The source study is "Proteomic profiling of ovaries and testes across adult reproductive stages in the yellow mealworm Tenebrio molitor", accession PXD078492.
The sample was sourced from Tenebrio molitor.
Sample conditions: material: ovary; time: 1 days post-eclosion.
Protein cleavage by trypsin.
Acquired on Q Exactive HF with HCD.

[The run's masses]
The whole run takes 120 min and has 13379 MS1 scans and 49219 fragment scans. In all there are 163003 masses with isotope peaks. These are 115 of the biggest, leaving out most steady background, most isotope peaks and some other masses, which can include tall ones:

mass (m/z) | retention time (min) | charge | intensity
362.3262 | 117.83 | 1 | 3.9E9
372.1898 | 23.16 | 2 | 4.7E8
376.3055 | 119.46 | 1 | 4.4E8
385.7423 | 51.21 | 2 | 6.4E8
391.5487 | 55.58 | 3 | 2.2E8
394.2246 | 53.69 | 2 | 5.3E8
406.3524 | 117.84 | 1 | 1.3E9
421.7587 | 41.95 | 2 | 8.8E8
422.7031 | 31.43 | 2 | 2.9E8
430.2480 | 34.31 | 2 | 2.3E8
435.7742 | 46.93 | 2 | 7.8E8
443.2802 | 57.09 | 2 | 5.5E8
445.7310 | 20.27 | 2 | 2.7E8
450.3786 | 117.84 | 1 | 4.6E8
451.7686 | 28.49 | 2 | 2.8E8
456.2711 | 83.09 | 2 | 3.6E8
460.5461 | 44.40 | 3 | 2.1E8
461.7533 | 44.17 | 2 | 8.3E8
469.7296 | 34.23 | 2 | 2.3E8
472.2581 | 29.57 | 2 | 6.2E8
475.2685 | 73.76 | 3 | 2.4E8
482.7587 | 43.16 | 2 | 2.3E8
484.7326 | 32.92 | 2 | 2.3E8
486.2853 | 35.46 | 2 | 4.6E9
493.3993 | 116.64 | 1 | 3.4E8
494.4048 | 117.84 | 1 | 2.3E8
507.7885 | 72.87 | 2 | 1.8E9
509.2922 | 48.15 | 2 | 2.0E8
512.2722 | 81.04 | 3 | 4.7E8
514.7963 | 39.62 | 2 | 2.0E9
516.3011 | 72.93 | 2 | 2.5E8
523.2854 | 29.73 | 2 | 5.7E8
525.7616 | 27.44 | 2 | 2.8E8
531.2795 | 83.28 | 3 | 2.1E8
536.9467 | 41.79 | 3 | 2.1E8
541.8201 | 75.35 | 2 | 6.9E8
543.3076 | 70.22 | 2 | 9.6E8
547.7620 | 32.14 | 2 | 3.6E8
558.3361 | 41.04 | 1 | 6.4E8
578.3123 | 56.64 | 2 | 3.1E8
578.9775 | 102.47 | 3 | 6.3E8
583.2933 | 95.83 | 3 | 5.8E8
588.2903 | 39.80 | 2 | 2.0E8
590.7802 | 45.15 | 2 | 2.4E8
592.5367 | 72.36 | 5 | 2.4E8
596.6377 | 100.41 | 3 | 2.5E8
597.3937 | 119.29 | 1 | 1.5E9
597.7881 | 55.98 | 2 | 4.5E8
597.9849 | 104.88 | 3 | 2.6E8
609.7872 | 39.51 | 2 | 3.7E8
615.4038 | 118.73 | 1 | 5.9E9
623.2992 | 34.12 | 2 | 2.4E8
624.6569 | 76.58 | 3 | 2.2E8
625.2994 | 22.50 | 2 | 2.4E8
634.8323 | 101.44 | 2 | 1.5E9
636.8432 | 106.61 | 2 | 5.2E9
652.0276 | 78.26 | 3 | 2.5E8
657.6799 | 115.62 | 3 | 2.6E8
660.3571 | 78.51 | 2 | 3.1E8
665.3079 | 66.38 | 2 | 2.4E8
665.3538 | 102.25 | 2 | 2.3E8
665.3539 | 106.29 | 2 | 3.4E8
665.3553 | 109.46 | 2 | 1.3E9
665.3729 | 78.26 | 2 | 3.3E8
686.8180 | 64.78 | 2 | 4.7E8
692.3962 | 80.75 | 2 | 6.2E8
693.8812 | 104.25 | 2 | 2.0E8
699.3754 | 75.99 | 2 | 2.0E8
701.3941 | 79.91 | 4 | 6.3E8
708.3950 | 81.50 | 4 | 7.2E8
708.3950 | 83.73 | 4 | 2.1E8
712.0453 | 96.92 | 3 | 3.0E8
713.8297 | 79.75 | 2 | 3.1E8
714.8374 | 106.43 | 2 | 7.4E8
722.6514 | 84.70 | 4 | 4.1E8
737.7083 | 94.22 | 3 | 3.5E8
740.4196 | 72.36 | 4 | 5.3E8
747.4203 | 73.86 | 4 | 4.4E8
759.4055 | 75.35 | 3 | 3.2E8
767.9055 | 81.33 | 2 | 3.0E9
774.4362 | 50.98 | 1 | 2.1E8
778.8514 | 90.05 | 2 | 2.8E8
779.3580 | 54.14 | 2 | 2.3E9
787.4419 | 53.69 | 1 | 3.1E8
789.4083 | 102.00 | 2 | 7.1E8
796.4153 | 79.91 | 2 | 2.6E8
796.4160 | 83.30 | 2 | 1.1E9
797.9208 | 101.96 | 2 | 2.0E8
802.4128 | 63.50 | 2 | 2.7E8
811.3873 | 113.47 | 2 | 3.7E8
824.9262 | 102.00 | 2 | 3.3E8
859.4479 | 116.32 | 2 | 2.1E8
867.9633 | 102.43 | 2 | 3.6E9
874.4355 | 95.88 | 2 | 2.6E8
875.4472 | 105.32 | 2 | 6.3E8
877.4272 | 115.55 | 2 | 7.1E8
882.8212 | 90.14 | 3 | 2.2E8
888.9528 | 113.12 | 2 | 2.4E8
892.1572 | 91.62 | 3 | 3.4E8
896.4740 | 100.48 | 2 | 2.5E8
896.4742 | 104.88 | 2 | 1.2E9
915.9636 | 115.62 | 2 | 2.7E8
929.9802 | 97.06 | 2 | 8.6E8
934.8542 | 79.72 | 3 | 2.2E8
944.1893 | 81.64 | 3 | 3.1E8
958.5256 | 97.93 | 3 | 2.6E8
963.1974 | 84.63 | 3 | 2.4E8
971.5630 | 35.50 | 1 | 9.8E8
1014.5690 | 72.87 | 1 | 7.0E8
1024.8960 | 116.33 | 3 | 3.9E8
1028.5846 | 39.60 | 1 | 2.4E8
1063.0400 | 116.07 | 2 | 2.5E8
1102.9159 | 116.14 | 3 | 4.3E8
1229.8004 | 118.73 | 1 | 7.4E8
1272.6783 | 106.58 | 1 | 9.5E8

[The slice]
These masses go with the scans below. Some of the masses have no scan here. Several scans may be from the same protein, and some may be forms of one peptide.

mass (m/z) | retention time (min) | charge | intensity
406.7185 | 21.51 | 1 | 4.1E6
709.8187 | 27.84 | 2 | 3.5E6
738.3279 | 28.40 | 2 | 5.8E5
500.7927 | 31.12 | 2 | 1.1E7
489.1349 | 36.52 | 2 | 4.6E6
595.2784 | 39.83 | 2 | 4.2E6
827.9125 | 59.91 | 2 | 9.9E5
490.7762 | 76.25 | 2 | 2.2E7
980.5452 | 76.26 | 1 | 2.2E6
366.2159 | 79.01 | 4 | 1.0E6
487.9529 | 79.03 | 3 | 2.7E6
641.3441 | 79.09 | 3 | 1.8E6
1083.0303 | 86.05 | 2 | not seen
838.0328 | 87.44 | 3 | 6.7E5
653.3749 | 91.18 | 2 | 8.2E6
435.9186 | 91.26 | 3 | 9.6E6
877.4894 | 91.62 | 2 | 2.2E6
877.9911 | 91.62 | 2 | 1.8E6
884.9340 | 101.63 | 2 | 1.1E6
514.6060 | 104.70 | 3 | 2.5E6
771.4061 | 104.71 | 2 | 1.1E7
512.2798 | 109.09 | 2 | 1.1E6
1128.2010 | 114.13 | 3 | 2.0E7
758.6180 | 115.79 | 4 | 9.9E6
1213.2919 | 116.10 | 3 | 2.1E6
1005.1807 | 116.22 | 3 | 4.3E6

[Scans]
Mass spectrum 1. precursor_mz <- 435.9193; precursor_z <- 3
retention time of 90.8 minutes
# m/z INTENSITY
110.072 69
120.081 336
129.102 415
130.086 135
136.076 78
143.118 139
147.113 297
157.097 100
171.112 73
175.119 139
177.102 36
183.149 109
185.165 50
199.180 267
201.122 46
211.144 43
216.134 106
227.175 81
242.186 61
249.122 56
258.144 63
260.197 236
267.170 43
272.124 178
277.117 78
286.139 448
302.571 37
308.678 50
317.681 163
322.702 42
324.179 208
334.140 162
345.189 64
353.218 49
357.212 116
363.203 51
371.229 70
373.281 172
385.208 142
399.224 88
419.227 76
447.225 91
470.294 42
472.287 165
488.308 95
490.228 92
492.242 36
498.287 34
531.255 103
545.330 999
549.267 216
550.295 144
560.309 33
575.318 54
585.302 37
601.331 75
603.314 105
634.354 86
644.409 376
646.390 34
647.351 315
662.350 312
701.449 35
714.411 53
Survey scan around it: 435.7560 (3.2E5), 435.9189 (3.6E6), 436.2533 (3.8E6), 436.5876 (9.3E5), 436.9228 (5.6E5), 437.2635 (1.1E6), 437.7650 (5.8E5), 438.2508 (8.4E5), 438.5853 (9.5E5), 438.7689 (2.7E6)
Possible identities: {"SKFEGLVGDLIK": "99%"}
Annotation: 120.081: imm(F) | 129.102: y(1)-H2O | 130.086: y(1)-NH3 | 143.118: internal GL-CO | 147.113: y(1) | 157.097: internal VG | 171.112: internal GL | 199.180: internal LI-CO | 216.134: b(2) | 227.175: internal LI | 242.186: y(2)-H2O | 249.122: internal FE-CO | 260.197: y(2) | 272.124: internal VGD | 277.117: internal FE | 286.139: internal GDL | 322.702: y(6)++ | 334.140: internal FEG | 345.189: b(3)-H2O | 363.203: b(3) | 373.281: y(3) | 385.208: internal LVGD | 399.224: internal EGLV | 447.225: internal FEGL | 470.294: y(4)-H2O | 488.308: y(4) | 492.242: b(4) | 531.255: b(5)-H2O | 545.330: y(5) | 549.267: b(5) | 634.354: a(6) | 662.350: b(6)

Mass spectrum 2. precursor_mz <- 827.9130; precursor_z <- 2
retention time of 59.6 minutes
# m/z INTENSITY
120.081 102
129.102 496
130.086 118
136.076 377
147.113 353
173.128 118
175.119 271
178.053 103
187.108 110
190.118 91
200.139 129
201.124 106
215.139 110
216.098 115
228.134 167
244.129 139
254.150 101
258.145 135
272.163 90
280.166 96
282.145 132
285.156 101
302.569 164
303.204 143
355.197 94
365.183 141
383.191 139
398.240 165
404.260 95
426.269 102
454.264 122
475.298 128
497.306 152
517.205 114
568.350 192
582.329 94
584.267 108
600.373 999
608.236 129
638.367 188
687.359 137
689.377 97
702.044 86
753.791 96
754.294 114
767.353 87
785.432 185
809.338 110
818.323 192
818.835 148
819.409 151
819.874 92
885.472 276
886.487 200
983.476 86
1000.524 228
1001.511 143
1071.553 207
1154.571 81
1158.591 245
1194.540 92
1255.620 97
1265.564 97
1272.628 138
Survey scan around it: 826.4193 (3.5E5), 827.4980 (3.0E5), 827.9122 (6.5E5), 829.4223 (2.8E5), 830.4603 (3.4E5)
Possible identities: {"[-17.0265]-QAVTNSANTFYATKR": "99%"}
Annotation: 120.081: imm(F) | 136.076: imm(Y) | 175.119: y(1) | 254.150: a(3) | 282.145: b(3) | 355.197: a(4) | 365.183: b(4)-H2O | 383.191: b(4) | 404.260: y(3) | 475.298: y(4) | 584.267: b(6) | 638.367: y(5) | 785.432: y(6) | 819.409: prec-NH3++ | 886.487: y(7) | 983.476: y(8)-NH3 | 1000.524: y(8) | 1071.553: y(9) | 1158.591: y(10) | 1255.620: y(11)-NH3 | 1272.628: y(11)

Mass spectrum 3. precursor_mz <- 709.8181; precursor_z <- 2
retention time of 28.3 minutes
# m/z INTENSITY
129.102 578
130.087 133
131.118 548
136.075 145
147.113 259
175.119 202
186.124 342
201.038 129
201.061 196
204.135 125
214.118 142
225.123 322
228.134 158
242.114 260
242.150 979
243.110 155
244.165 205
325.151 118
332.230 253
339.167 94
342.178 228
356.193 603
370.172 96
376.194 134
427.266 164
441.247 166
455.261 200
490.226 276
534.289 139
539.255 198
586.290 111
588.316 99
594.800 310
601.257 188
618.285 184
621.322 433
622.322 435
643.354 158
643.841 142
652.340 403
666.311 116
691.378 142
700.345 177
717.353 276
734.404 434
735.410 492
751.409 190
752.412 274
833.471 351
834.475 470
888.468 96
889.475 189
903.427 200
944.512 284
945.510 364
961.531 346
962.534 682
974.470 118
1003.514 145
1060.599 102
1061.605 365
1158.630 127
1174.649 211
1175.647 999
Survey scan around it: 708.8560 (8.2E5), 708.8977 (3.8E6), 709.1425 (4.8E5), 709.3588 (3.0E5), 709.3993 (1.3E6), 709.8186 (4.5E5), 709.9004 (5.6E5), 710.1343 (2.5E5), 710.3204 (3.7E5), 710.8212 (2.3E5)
Possible identities: {"ASNGDAWVQGNDGK": "90%"}
Annotation: 129.102: y(1)-H2O | 130.087: y(1)-NH3 | 147.113: y(1) | 186.124: y(2)-H2O | 204.135: y(2) | 490.226: y(5) | 601.257: y(6)-NH3 | 618.285: y(6) | 717.353: y(7) | 903.427: y(8) | 974.470: y(9)
Probable second peptide in the scan: LQNVQVISSDGKK, charge 2, m/z 708.40; its peaks: 242.150: b(2) | 332.230: y(3) | 356.193: b(3) | 455.261: b(4) | 534.289: y(5) | 621.322: y(6) | 734.404: y(7) | 833.471: y(8) | 961.531: y(9) | 1060.599: y(10) | 1174.649: y(11)

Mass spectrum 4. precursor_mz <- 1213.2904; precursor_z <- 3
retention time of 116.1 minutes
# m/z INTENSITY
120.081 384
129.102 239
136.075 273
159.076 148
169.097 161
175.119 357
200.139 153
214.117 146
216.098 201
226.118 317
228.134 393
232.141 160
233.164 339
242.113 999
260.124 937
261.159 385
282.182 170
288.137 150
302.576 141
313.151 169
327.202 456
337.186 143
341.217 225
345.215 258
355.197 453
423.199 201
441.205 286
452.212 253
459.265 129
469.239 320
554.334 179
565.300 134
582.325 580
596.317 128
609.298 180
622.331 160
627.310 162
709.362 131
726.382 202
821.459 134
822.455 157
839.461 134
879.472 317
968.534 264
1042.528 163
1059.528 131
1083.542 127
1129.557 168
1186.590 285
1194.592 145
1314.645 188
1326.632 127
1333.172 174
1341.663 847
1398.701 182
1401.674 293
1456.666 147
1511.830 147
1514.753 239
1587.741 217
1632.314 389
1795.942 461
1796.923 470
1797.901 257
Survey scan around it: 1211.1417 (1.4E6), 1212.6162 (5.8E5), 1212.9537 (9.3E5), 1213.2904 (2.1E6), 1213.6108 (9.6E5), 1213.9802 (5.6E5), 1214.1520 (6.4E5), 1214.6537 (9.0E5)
Possible identities: {"TGTIPGSINIPLATLEQTLQSSSNEDFQNLYKR with an M+2 precursor": "90%"}
Annotation: 120.081: imm(F) | 136.075: imm(Y) | 159.076: b(2) | 175.119: y(1) | 242.113: b(3)-H2O | 260.124: b(3) | 282.182: internal PLA | 341.217: internal INI | 355.197: b(4)-H2O | 469.239: internal PGSIN | 582.325: internal PGSINI | 821.459: y(6) | 968.534: y(7) | 1083.542: y(8) | 1194.592: y(9)-H2O | 1326.632: y(10) | 1333.172: y(23)-NH3++ | 1341.663: y(23)++ | 1587.741: y(13) | 1632.314: y(29)++

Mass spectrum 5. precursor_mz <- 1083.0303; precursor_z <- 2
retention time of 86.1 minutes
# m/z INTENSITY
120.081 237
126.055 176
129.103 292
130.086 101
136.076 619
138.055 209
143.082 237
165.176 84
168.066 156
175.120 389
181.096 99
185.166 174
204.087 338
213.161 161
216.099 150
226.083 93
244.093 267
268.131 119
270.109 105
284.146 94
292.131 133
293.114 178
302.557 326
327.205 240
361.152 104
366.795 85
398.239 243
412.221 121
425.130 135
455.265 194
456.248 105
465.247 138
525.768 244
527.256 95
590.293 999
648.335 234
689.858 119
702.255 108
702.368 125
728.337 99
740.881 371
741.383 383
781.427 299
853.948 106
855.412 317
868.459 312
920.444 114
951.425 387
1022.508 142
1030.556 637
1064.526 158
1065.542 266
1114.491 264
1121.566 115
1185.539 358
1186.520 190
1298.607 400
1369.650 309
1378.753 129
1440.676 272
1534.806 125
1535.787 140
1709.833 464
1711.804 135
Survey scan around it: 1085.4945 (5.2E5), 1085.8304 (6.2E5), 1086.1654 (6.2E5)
Possible identities: {"VINEPTAAALAYGMDKTEDR": "99%"}
Annotation: 136.076: imm(Y) | 175.120: y(1) | 185.166: a(2) | 213.161: b(2) | 292.131: internal AYG | 327.205: b(3) | 412.221: internal PTAAA | 456.248: b(4) | 648.335: y(5) | 855.412: y(16)++ | 951.425: y(8) | 1114.491: y(9) | 1185.539: y(10) | 1298.607: y(11) | 1369.650: y(12) | 1440.676: y(13) | 1709.833: y(16)

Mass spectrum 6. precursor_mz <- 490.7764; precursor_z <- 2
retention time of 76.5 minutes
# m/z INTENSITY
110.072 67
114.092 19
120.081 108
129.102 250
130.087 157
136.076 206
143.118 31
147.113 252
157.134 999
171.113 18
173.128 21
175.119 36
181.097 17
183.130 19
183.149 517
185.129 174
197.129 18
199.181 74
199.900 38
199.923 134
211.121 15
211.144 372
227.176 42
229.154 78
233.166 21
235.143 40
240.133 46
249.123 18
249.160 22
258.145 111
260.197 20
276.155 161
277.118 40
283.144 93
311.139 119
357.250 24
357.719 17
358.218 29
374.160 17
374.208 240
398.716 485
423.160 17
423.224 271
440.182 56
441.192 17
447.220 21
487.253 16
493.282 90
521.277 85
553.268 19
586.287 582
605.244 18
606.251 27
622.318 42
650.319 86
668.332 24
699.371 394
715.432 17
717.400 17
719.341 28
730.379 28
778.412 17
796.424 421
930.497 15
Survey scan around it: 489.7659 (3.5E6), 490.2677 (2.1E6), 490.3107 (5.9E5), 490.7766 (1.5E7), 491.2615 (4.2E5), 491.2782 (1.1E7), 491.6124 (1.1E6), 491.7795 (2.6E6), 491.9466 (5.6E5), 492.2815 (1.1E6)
Possible identities: {"AIPLYFEK": "98%"}
Annotation: 120.081: imm(F) | 129.102: y(1)-H2O | 130.087: y(1)-NH3 | 136.076: imm(Y) | 147.113: y(1) | 157.134: a(2) | 183.149: internal IP-CO | 185.129: b(2) | 211.144: internal IP | 249.123: internal FE-CO | 258.145: y(2)-H2O | 276.155: y(2) | 277.118: internal FE | 283.144: internal YF-CO | 311.139: internal YF | 374.208: internal PLY | 398.716: y(6)++ | 423.224: y(3) | 440.182: internal YFE | 521.277: internal PLYF | 553.268: internal LYFE | 586.287: y(4) | 650.319: internal PLYFE | 699.371: y(5) | 778.412: y(6)-H2O | 796.424: y(6)

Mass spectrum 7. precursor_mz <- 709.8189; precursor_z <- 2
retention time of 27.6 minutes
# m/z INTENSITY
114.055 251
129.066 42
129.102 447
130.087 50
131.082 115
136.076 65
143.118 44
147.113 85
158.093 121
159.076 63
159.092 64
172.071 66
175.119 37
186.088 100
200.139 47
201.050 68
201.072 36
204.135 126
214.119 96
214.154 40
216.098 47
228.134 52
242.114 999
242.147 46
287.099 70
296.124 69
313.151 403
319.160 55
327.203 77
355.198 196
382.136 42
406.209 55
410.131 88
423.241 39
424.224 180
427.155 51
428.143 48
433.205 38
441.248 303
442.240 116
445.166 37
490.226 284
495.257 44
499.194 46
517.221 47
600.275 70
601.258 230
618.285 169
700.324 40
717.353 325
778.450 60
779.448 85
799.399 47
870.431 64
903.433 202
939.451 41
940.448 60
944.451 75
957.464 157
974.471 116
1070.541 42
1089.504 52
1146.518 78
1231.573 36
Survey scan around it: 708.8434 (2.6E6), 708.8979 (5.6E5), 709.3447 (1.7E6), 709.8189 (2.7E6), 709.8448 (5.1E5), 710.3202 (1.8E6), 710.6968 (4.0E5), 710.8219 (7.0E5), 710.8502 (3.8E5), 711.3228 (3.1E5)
The same precursor as scan 3. The peaks in common include that scan's y(1), y(2), y(5), y(6), y(7), y(8) and y(9).
Possible identities: {"ASNGDAWVQGNDGK": "99%"}
Annotation: 129.102: y(1)-H2O | 130.087: y(1)-NH3 | 131.082: a(2) | 147.113: y(1) | 159.076: b(2) | 159.092: imm(W) | 204.135: y(2) | 287.099: internal NGD | 319.160: y(3) | 427.155: b(5)-H2O | 428.143: b(5)-NH3 | 433.205: y(4) | 445.166: b(5) | 490.226: y(5) | 600.275: y(6)-H2O | 601.258: y(6)-NH3 | 618.285: y(6) | 700.324: y(7)-NH3 | 717.353: y(7) | 903.433: y(8) | 974.471: y(9) | 1089.504: y(10) | 1146.518: y(11)

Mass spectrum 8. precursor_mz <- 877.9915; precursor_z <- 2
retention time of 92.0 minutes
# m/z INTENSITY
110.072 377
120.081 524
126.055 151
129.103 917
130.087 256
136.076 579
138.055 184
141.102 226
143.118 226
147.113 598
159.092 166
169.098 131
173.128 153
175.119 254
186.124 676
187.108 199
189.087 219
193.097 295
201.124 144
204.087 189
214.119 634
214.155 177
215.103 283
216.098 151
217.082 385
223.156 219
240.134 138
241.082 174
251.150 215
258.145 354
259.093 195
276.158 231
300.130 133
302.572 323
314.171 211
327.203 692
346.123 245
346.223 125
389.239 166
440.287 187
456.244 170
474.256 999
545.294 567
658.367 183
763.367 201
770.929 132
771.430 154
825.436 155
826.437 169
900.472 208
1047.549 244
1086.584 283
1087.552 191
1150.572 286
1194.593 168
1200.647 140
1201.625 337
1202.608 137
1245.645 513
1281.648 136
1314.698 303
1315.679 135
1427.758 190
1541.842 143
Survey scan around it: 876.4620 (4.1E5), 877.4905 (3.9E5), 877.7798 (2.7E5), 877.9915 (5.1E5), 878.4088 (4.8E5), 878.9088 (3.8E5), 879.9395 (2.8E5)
Possible identities: {"NVLLIDVREPSELEK with an M+1 precursor": "99%"}
Annotation: 129.103: y(1)-H2O | 130.087: y(1)-NH3 | 147.113: y(1) | 186.124: a(2) | 214.119: b(2) | 258.145: y(2)-H2O | 276.158: y(2) | 327.203: b(3) | 389.239: y(3) | 440.287: b(4) | 770.929: y(13)++ | 771.430: y(13)++ M+1 | 1086.584: y(9) | 1201.625: y(10) | 1314.698: y(11) | 1427.758: y(12)

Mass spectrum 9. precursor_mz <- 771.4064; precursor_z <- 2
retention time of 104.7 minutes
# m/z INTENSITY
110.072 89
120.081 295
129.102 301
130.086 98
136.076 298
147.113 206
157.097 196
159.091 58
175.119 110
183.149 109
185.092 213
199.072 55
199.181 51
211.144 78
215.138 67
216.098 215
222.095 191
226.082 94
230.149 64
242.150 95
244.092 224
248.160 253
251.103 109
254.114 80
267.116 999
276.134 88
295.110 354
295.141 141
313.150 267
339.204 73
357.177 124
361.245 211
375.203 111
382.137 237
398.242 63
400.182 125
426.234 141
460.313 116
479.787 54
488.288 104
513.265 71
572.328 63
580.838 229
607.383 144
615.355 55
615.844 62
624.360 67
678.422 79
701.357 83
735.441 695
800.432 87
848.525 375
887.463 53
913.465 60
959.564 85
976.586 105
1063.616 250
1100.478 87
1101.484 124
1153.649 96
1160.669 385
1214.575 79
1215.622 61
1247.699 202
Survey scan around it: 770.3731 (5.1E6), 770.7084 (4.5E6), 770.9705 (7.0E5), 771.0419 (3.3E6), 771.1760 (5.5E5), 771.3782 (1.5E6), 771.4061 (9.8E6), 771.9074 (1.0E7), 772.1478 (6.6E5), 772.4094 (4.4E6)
Possible identities: {"MYSPSQIGAFVLTK": "99%"}
Annotation: 120.081: imm(F) | 129.102: y(1)-H2O | 130.086: y(1)-NH3 | 136.076: imm(Y) | 147.113: y(1) | 157.097: internal SP-CO | 185.092: internal SP | 215.138: internal LT | 216.098: internal SQ | 230.149: y(2)-H2O | 242.150: internal QI | 248.160: y(2) | 251.103: internal YS | 267.116: a(2) | 276.134: internal GAF | 295.110: b(2) | 295.141: internal PSQ-H2O | 313.150: internal PSQ | 361.245: y(3) | 375.203: internal GAFV | 400.182: internal SPSQ | 426.234: internal PSQI | 460.313: y(4) | 479.787: y(9)-H2O++ | 572.328: y(11)-NH3++ | 580.838: y(11)++ | 607.383: y(5) | 615.355: y(12)-H2O++ | 615.844: y(12)-NH3++ | 624.360: y(12)++ | 678.422: y(6) | 735.441: y(7) | 848.525: y(8) | 959.564: y(9)-NH3 | 976.586: y(9) | 1063.616: y(10) | 1160.669: y(11) | 1247.699: y(12)

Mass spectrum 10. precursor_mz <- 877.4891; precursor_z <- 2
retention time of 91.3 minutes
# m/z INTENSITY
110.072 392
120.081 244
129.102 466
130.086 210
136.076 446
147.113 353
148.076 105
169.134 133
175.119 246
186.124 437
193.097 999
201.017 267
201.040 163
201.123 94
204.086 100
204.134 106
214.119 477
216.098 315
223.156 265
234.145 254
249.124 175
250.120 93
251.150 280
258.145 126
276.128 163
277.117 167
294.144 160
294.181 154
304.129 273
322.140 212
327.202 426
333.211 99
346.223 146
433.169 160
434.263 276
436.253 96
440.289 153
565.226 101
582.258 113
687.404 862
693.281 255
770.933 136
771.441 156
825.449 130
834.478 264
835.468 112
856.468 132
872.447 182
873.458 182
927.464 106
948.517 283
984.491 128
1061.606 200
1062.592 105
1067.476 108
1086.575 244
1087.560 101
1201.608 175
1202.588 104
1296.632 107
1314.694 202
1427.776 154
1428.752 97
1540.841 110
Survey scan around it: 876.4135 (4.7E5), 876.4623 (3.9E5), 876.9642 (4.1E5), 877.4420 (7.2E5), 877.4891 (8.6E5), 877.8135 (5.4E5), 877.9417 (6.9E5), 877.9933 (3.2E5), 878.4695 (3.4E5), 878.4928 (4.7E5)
Possible identities: {"NVLLIDVREPSELEK": "90%"}
Annotation: 129.102: y(1)-H2O | 130.086: y(1)-NH3 | 147.113: y(1) | 186.124: a(2) | 214.119: b(2) | 258.145: y(2)-H2O | 327.202: b(3) | 440.289: b(4) | 770.933: y(13)++ | 771.441: y(13)++ M+1 | 1086.575: y(9) | 1201.608: y(10) | 1314.694: y(11) | 1427.776: y(12)

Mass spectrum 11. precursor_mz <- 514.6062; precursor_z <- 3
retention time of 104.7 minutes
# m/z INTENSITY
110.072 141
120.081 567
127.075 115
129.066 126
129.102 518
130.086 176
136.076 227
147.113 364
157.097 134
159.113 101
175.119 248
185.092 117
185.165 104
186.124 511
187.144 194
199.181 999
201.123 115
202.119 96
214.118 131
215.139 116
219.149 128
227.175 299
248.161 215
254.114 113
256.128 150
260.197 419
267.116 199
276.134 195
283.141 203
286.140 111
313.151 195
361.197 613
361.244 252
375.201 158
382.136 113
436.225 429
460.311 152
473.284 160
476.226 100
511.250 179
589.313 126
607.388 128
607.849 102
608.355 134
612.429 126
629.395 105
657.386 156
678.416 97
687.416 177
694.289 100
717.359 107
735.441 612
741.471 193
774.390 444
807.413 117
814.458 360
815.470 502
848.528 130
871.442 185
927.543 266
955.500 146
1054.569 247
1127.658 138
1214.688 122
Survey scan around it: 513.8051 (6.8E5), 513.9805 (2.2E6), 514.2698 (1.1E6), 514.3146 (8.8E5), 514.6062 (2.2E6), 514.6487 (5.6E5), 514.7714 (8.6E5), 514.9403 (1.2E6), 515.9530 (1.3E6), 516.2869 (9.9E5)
The same neutral mass as scan 9, in a different charge state and at about the same time. Shared peaks include scan 9's y(1), y(2), y(3), y(4), y(5), y(6), y(7) and y(8).
Possible identities: {"MYSPSQIGAFVLTK": "99%"}
Annotation: 120.081: imm(F) | 129.102: y(1)-H2O | 130.086: y(1)-NH3 | 136.076: imm(Y) | 147.113: y(1) | 248.161: y(2) | 267.116: a(2) | 276.134: internal GAF | 313.151: internal PSQ | 361.244: y(3) | 375.201: internal GAFV | 382.136: b(3) | 460.311: y(4) | 607.388: y(5) | 678.416: y(6) | 694.289: b(6) | 735.441: y(7) | 848.528: y(8)
Probable second peptide in the scan: LIVSSLLWRPDLK, charge 3, m/z 513.98; its peaks: 227.175: b(2) | 260.197: y(2) | 814.458: y(6) | 927.543: y(7) | 1127.658: y(9) | 1214.688: y(10)

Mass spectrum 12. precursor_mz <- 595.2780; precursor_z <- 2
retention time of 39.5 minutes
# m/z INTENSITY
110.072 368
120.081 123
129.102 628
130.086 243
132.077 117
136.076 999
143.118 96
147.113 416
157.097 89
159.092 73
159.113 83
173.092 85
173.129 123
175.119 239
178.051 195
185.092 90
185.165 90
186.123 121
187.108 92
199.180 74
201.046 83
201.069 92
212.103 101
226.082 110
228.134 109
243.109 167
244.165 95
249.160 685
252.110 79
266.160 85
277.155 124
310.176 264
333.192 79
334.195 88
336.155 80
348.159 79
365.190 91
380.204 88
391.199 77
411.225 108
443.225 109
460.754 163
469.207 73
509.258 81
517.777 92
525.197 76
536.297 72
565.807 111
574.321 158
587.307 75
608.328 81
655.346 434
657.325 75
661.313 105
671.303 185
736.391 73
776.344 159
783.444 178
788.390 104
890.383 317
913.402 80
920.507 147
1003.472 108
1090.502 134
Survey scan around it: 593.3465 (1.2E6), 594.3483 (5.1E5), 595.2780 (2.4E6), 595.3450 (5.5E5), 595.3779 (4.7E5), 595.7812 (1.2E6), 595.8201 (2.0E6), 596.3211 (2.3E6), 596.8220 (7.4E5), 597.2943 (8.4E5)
Possible identities: no reliable match

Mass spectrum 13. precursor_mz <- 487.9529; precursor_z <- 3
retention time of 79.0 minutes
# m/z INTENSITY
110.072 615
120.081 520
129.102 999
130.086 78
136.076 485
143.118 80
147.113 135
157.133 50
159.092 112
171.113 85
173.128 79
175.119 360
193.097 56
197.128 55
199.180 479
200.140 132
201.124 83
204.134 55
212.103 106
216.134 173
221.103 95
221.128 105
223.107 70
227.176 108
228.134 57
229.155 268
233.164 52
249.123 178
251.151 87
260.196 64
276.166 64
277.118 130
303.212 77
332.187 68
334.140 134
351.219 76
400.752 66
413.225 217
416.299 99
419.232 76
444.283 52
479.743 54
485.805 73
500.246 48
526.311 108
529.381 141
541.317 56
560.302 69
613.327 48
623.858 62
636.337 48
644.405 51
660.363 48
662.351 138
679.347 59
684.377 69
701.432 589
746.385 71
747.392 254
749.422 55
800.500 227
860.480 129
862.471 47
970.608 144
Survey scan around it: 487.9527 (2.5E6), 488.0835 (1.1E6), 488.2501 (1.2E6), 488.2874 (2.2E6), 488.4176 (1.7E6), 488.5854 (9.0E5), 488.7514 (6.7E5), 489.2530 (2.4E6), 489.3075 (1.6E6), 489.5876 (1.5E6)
Relative to scan 1, this peptide measures about 156.10 Da heavier. The peaks in common include scan 1's b(2) and b(6). Shifted by that mass: scan 1's y(1) to 303.212 (y(2) here), y(2) to 416.299 (y(3) here), y(3) to 529.381 (y(4) here), y(4) to 644.405 (y(5) here), y(5) to 701.432 (y(6) here).
Possible identities: {"SKFEGLVGDLIKR": "99%"}
Annotation: 120.081: imm(F) | 175.119: y(1) | 200.140: y(3)-NH3++ | 216.134: b(2) | 303.212: y(2) | 334.140: internal FEG | 351.219: y(6)++ | 400.752: y(7)++ | 416.299: y(3) | 485.805: y(9)++ | 529.381: y(4) | 541.317: y(10)-H2O++ | 623.858: y(11)++ | 644.405: y(5) | 662.351: b(6) | 701.432: y(6) | 800.500: y(7) | 970.608: y(9)

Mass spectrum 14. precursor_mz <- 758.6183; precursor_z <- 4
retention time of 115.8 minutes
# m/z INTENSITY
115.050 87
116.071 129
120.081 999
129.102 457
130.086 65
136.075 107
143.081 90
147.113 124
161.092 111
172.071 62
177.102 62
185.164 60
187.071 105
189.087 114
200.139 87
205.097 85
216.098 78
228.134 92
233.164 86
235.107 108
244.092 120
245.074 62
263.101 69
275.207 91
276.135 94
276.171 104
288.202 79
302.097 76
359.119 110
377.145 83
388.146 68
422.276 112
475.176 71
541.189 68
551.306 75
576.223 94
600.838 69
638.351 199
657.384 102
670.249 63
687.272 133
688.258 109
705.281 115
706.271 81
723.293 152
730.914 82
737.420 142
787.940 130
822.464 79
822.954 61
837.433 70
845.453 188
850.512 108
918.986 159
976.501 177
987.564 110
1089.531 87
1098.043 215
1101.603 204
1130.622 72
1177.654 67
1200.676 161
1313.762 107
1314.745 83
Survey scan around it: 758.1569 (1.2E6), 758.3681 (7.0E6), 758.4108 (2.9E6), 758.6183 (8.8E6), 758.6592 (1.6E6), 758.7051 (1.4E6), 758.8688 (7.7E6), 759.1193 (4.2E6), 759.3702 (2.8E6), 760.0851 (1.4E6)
Possible identities: {"STNGDTFLGGEDFDNFLVNHLVSEFKK with an M+1 precursor": "99%"}
Annotation: 115.050: internal GG | 120.081: imm(F) | 129.102: y(1)-H2O | 130.086: y(1)-NH3 | 147.113: y(1) | 161.092: a(2) | 172.071: internal NG | 187.071: internal GE | 189.087: b(2) | 216.098: internal TN | 228.134: internal LGG | 235.107: internal DF-CO | 244.092: internal GGE | 263.101: internal DF | 275.207: y(2) | 276.171: internal FK | 302.097: internal GED | 359.119: internal GGED | 377.145: internal FDN | 388.146: internal TNGD | 422.276: y(3) | 475.176: b(5) | 551.306: y(9)++ | 576.223: b(6) | 600.838: y(10)++ | 638.351: y(5) | 657.384: y(11)++ | 705.281: b(7)-H2O | 706.271: b(7)-NH3 | 723.293: b(7) | 730.914: y(12)++ | 737.420: y(6) | 787.940: y(13)++ | 845.453: y(14)++ | 850.512: y(7) | 918.986: y(15)++ | 976.501: y(16)++ | 987.564: y(8) | 1089.531: y(19)-NH3++ | 1098.043: y(19)++ | 1101.603: y(9) | 1200.676: y(10) | 1313.762: y(11)

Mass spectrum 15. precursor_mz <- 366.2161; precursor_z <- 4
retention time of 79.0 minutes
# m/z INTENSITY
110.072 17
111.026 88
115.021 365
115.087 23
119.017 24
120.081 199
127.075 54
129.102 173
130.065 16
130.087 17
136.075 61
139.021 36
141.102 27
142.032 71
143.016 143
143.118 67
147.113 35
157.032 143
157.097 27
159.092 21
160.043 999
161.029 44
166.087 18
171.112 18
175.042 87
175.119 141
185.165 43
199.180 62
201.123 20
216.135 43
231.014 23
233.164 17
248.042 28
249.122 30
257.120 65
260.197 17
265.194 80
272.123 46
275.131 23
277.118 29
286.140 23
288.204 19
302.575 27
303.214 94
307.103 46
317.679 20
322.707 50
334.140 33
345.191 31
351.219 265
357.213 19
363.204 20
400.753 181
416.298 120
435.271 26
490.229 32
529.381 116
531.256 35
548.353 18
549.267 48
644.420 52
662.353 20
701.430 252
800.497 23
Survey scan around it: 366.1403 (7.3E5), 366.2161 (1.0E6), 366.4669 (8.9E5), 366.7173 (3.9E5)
Same neutral mass as scan 13, at another charge and at about the same time. The peaks in common include that scan's y(1), y(2), y(3), y(4), y(6), y(6)++, y(7) and y(7)++.
Possible identities: {"SKFEGLVGDLIKR": "99%"}
Annotation: 120.081: imm(F) | 175.119: y(1) | 216.135: b(2) | 265.194: y(4)++ | 272.123: internal VGD | 286.140: internal GDL | 303.214: y(2) | 322.707: y(5)++ | 334.140: internal FEG | 345.191: b(3)-H2O | 351.219: y(6)++ | 363.204: b(3) | 400.753: y(7)++ | 416.298: y(3) | 529.381: y(4) | 531.256: b(5)-H2O | 549.267: b(5) | 662.353: b(6) | 701.430: y(6) | 800.497: y(7)

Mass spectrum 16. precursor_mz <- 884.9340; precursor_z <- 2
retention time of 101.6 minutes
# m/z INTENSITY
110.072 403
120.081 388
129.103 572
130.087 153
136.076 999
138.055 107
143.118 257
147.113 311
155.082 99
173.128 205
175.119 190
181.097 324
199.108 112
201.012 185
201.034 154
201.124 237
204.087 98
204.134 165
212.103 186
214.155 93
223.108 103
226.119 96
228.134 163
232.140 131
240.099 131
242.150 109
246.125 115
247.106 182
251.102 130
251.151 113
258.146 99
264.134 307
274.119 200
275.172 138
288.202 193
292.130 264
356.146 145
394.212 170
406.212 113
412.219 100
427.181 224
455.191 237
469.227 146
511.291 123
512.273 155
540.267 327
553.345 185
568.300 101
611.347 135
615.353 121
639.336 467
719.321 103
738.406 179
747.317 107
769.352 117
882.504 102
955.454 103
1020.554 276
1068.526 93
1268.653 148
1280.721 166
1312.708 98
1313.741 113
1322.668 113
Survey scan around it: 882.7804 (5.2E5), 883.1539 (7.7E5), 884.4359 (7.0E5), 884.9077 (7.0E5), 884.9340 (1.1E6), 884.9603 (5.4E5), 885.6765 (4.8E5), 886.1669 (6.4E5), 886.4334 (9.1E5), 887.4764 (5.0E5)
Possible identities: {"SYMDLHPTLGFVMAGK with an M+2 precursor": "75%"}
Annotation: 110.072: imm(H) | 120.081: imm(F) | 129.103: y(1)-H2O | 130.087: y(1)-NH3 | 136.076: imm(Y) | 147.113: y(1) | 204.134: y(2) | 223.108: a(2) | 251.102: b(2) | 258.146: y(3)-NH3 | 275.172: y(3) | 406.212: y(4) | 615.353: internal PTLGFV | 719.321: a(6) | 747.317: b(6) | 1020.554: y(10)

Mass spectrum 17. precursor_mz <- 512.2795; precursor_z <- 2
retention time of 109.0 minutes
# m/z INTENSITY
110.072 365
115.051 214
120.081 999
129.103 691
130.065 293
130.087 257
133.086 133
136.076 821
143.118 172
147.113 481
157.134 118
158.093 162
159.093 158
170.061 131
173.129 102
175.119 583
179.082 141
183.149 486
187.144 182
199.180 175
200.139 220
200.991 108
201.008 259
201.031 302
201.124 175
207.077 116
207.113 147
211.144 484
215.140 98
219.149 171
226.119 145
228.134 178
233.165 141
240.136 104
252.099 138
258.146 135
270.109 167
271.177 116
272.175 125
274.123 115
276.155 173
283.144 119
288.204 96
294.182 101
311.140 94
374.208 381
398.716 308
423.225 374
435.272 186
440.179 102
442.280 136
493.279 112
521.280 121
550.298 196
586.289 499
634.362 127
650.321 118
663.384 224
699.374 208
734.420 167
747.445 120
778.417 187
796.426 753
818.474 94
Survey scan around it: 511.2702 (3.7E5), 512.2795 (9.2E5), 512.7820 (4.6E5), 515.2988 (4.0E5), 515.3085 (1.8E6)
Compared with scan 6, the neutral mass is about 43.01 Da heavier. The peaks in common include scan 6's y(1), y(2), y(3), y(4), y(5), y(6) and y(6)++. Shifted by that mass: that scan's b(2) to 228.134.
Possible identities: {"[+43.0058]-AIPLYFEK": "85%"}
Annotation: 115.051: b(1) | 120.081: imm(F) | 129.103: y(1)-H2O | 130.087: y(1)-NH3 | 136.076: imm(Y) | 147.113: y(1) | 200.139: a(2) | 228.134: b(2) | 258.146: y(2)-H2O | 276.155: y(2) | 374.208: internal PLY | 398.716: y(6)++ | 423.225: y(3) | 440.179: internal YFE | 521.280: internal PLYF | 586.289: y(4) | 650.321: internal PLYFE | 699.374: y(5) | 778.417: y(6)-H2O | 796.426: y(6)

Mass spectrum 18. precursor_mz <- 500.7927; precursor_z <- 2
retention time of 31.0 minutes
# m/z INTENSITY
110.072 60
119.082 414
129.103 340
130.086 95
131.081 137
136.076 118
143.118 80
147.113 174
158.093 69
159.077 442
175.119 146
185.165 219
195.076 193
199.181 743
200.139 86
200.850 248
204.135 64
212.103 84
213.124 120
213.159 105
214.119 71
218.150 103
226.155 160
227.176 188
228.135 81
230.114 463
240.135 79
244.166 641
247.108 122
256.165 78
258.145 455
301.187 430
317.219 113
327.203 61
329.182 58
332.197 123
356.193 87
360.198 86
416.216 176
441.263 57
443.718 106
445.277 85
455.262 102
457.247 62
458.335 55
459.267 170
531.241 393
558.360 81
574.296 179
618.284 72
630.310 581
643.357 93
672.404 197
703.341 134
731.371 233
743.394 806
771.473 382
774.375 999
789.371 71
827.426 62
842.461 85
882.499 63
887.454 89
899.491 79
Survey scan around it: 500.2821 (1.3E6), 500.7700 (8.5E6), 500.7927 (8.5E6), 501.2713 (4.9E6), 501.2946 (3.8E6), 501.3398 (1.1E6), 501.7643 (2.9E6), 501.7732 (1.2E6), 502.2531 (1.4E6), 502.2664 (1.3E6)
Possible identities: {"TQVNIQVAK": "99%"}
Annotation: 129.103: y(1)-H2O | 130.086: y(1)-NH3 | 147.113: y(1) | 200.139: y(2)-H2O | 212.103: b(2)-H2O | 218.150: y(2) | 230.114: b(2) | 301.187: a(3) | 317.219: y(3) | 329.182: b(3) | 445.277: y(4) | 558.360: y(5) | 672.404: y(6) | 771.473: y(7) | 882.499: y(8)-NH3

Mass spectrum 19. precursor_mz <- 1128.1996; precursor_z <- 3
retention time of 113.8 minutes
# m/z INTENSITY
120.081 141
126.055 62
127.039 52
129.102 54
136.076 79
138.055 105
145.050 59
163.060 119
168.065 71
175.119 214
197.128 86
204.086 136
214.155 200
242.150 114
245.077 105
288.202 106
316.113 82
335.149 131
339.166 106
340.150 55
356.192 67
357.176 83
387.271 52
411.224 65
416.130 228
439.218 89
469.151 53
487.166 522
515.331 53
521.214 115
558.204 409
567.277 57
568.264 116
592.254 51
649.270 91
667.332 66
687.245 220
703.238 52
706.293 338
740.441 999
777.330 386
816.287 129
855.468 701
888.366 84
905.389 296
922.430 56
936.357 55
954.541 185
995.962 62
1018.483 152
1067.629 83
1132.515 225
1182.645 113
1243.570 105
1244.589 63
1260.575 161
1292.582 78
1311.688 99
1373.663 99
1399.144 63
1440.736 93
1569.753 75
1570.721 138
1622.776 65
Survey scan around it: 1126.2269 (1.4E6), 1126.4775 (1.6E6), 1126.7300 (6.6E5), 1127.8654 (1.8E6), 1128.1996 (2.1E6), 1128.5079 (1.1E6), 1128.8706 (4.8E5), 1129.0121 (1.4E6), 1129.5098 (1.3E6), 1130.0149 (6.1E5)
Possible identities: unknown

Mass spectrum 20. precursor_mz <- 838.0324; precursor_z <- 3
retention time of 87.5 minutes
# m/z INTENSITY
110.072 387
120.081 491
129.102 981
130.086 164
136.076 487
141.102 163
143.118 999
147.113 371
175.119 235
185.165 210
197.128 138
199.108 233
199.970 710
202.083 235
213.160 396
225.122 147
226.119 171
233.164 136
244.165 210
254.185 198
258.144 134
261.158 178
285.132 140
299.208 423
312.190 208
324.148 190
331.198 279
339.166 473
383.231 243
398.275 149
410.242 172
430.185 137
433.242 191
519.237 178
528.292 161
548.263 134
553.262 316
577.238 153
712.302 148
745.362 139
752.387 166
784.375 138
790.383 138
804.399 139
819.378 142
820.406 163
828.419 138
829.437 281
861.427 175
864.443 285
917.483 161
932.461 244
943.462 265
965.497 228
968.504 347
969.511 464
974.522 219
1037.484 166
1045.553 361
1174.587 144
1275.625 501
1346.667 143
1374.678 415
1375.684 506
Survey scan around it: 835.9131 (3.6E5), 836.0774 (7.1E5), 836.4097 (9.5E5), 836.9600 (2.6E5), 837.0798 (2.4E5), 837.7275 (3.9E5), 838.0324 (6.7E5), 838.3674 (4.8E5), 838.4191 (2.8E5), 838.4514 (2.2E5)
Possible identities: {"HWSTAEC[+57.0215]NNFNDATDGTIFSPK": "90%"}
Annotation: 110.072: imm(H) | 120.081: imm(F) | 129.102: y(1)-H2O | 130.086: y(1)-NH3 | 147.113: y(1) | 244.165: y(2) | 324.148: b(2) | 331.198: y(3) | 712.302: b(6) | 864.443: y(8) | 965.497: y(9)

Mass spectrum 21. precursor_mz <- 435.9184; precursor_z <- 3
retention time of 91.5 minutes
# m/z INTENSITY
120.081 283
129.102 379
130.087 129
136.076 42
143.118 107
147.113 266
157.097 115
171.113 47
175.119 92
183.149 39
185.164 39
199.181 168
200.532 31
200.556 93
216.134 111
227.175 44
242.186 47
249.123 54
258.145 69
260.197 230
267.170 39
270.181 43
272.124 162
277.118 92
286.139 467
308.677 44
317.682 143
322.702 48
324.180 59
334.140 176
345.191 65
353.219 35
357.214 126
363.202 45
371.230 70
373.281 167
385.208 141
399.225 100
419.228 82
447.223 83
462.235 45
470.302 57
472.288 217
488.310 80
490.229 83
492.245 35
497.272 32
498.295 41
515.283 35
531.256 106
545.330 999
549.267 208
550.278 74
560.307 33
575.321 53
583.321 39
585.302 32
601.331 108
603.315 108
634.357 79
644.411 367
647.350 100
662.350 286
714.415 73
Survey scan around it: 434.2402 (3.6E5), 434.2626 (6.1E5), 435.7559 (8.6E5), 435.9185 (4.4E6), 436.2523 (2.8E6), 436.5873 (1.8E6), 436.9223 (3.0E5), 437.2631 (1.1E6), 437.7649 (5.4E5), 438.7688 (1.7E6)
Same precursor as scan 1. Shared peaks include scan 1's b(5), b(6), y(1), y(2), y(3), y(4), y(5) and y(6)++.
Possible identities: {"SKFEGLVGDLIK": "99%"}
Annotation: 120.081: imm(F) | 129.102: y(1)-H2O | 130.087: y(1)-NH3 | 147.113: y(1) | 216.134: b(2) | 242.186: y(2)-H2O | 260.197: y(2) | 270.181: internal GLV | 272.124: internal VGD | 286.139: internal GDL | 322.702: y(6)++ | 334.140: internal FEG | 345.191: b(3)-H2O | 363.202: b(3) | 373.281: y(3) | 385.208: internal LVGD | 399.225: internal EGLV | 447.223: internal FEGL | 462.235: internal KFEG | 470.302: y(4)-H2O | 488.310: y(4) | 492.245: b(4) | 531.256: b(5)-H2O | 545.330: y(5) | 549.267: b(5) | 634.357: a(6) | 662.350: b(6)

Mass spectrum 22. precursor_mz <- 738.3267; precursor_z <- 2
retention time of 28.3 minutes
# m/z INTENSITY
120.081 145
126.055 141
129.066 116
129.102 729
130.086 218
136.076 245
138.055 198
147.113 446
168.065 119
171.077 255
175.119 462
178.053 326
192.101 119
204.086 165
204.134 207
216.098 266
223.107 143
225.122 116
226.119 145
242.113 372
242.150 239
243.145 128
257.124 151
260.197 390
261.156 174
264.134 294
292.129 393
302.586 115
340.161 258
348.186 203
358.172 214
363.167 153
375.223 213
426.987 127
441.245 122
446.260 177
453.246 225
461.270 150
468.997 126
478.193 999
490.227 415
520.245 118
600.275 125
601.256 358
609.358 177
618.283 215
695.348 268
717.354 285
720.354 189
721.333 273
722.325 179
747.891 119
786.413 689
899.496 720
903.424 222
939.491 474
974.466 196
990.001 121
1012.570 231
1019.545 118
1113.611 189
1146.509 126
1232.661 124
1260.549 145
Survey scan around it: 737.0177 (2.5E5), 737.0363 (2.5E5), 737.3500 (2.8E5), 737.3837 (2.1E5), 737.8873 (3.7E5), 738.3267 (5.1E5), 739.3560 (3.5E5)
Compared with scan 7, the neutral mass is about 57.02 Da heavier. Shared peaks include scan 7's y(1), y(2), y(5), y(6), y(7), y(8), y(9) and y(11). Shifted by that mass: that scan's b(2) to 216.098.
Possible identities: {"[+57.0215]-ASNGDAWVQGNDGK": "80%"}
Annotation: 129.066: b(1) | 129.102: y(1)-H2O | 130.086: y(1)-NH3 | 147.113: y(1) | 204.134: y(2) | 216.098: b(2) | 490.227: y(5) | 600.275: y(6)-H2O | 601.256: y(6)-NH3 | 618.283: y(6) | 717.354: y(7) | 903.424: y(8) | 974.466: y(9) | 1146.509: y(11) | 1260.549: y(12)

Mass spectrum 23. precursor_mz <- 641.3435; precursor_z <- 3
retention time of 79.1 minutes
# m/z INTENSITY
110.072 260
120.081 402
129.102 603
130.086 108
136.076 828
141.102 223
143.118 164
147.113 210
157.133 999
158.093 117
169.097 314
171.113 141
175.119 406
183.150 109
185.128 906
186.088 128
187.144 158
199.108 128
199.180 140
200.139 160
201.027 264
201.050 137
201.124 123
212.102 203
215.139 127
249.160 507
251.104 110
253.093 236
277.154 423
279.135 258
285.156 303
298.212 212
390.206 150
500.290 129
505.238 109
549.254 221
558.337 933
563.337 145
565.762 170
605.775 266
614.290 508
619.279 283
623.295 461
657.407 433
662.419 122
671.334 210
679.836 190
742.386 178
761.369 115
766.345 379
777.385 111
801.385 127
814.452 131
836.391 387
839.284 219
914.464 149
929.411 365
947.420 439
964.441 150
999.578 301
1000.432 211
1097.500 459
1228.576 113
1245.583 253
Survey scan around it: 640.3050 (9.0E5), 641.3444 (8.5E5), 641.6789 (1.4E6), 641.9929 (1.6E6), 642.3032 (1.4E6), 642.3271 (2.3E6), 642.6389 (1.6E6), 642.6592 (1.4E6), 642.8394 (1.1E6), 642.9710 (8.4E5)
Possible identities: {"VKNAVITVPAYFNDSQR": "99%"}
Annotation: 120.081: imm(F) | 136.076: imm(Y) | 158.093: y(1)-NH3 | 175.119: y(1) | 285.156: internal NAV | 390.206: y(3) | 505.238: y(4) | 549.254: y(9)++ | 619.279: y(5) | 766.345: y(6) | 929.411: y(7) | 1097.500: y(9)

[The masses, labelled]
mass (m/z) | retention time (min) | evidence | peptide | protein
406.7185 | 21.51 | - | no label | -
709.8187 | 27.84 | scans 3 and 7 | ASNGDAWVQGNDGK | Heat shock 70 kDa protein cognate 5 (A0A8J6LB55)
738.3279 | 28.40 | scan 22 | [+57.0215]-ASNGDAWVQGNDGK (uncertain) | Heat shock 70 kDa protein cognate 5 (A0A8J6LB55), if the peptide is right
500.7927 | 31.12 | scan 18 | TQVNIQVAK | Scavenger receptor class B member 1 (A0A8J6H772)
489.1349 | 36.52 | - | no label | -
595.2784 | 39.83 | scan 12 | no label | -
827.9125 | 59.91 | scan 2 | [-17.0265]-QAVTNSANTFYATKR | Heat shock 70 kDa protein cognate 5 (A0A8J6LB55)
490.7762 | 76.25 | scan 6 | AIPLYFEK | Scavenger receptor class B member 1 (A0A8J6H772)
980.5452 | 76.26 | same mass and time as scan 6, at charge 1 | AIPLYFEK | Scavenger receptor class B member 1 (A0A8J6H772)
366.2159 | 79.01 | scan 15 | SKFEGLVGDLIKR | Heat shock 70 kDa protein cognate 5 (A0A8J6LB55)
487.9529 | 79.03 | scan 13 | SKFEGLVGDLIKR | Heat shock 70 kDa protein cognate 5 (A0A8J6LB55)
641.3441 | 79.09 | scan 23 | VKNAVITVPAYFNDSQR | Heat shock 70 kDa protein cognate 5 (A0A8J6LB55)
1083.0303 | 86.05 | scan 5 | VINEPTAAALAYGMDKTEDR | Heat shock 70 kDa protein cognate 5 (A0A8J6LB55)
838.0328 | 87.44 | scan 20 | HWSTAEC[+57.0215]NNFNDATDGTIFSPK | Scavenger receptor class B member 1 (A0A8J6H772)
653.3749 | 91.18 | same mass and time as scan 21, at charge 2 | SKFEGLVGDLIK | Heat shock 70 kDa protein cognate 5 (A0A8J6LB55)
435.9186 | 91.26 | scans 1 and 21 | SKFEGLVGDLIK | Heat shock 70 kDa protein cognate 5 (A0A8J6LB55)
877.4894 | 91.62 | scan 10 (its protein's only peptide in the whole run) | NVLLIDVREPSELEK | Rhodanese domain-containing protein (A0A8J6HPA4) (rests on one peptide)
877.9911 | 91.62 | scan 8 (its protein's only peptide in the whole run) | NVLLIDVREPSELEK with an M+1 precursor | Rhodanese domain-containing protein (A0A8J6HPA4) (rests on one peptide)
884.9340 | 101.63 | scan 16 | SYMDLHPTLGFVMAGK with an M+2 precursor (uncertain) | Scavenger receptor class B member 1 (A0A8J6H772), if the peptide is right
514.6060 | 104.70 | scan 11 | MYSPSQIGAFVLTK | Heat shock 70 kDa protein cognate 5 (A0A8J6LB55)
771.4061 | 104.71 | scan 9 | MYSPSQIGAFVLTK | Heat shock 70 kDa protein cognate 5 (A0A8J6LB55)
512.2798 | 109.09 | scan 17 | [+43.0058]-AIPLYFEK | Scavenger receptor class B member 1 (A0A8J6H772)
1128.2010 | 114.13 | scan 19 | no label | -
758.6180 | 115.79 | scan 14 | STNGDTFLGGEDFDNFLVNHLVSEFKK with an M+1 precursor | Heat shock 70 kDa protein cognate 5 (A0A8J6LB55)
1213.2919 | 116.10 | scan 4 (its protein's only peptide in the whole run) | TGTIPGSINIPLATLEQTLQSSSNEDFQNLYKR with an M+2 precursor | Rhodanese domain-containing protein (A0A8J6HPA4) (rests on one peptide)
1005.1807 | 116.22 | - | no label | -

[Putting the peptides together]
- Scans 1, 2, 3, 5, 7, 9, 11, 13, 14, 15, 21 and 23: 8 peptides of Heat shock 70 kDa protein cognate 5 (GEV33_010025, A0A8J6LB55). These scans cover residues 113-127, 152-179, 192-208, 225-244, 272-298 and 355-367 of its 692 residues. Scan 22 may belong here too.
- Scans 4, 8 and 10: 2 peptides of Rhodanese domain-containing protein (GEV33_004888, A0A8J6HPA4). These scans cover residues 18-65 of its 98 residues.
- Scans 6, 17, 18 and 20: 3 peptides of Scavenger receptor class B member 1 (GEV33_013667, A0A8J6H772). These scans cover residues 297-318, 336-343 and 448-456 of its 550 residues. Scan 16 may belong here too.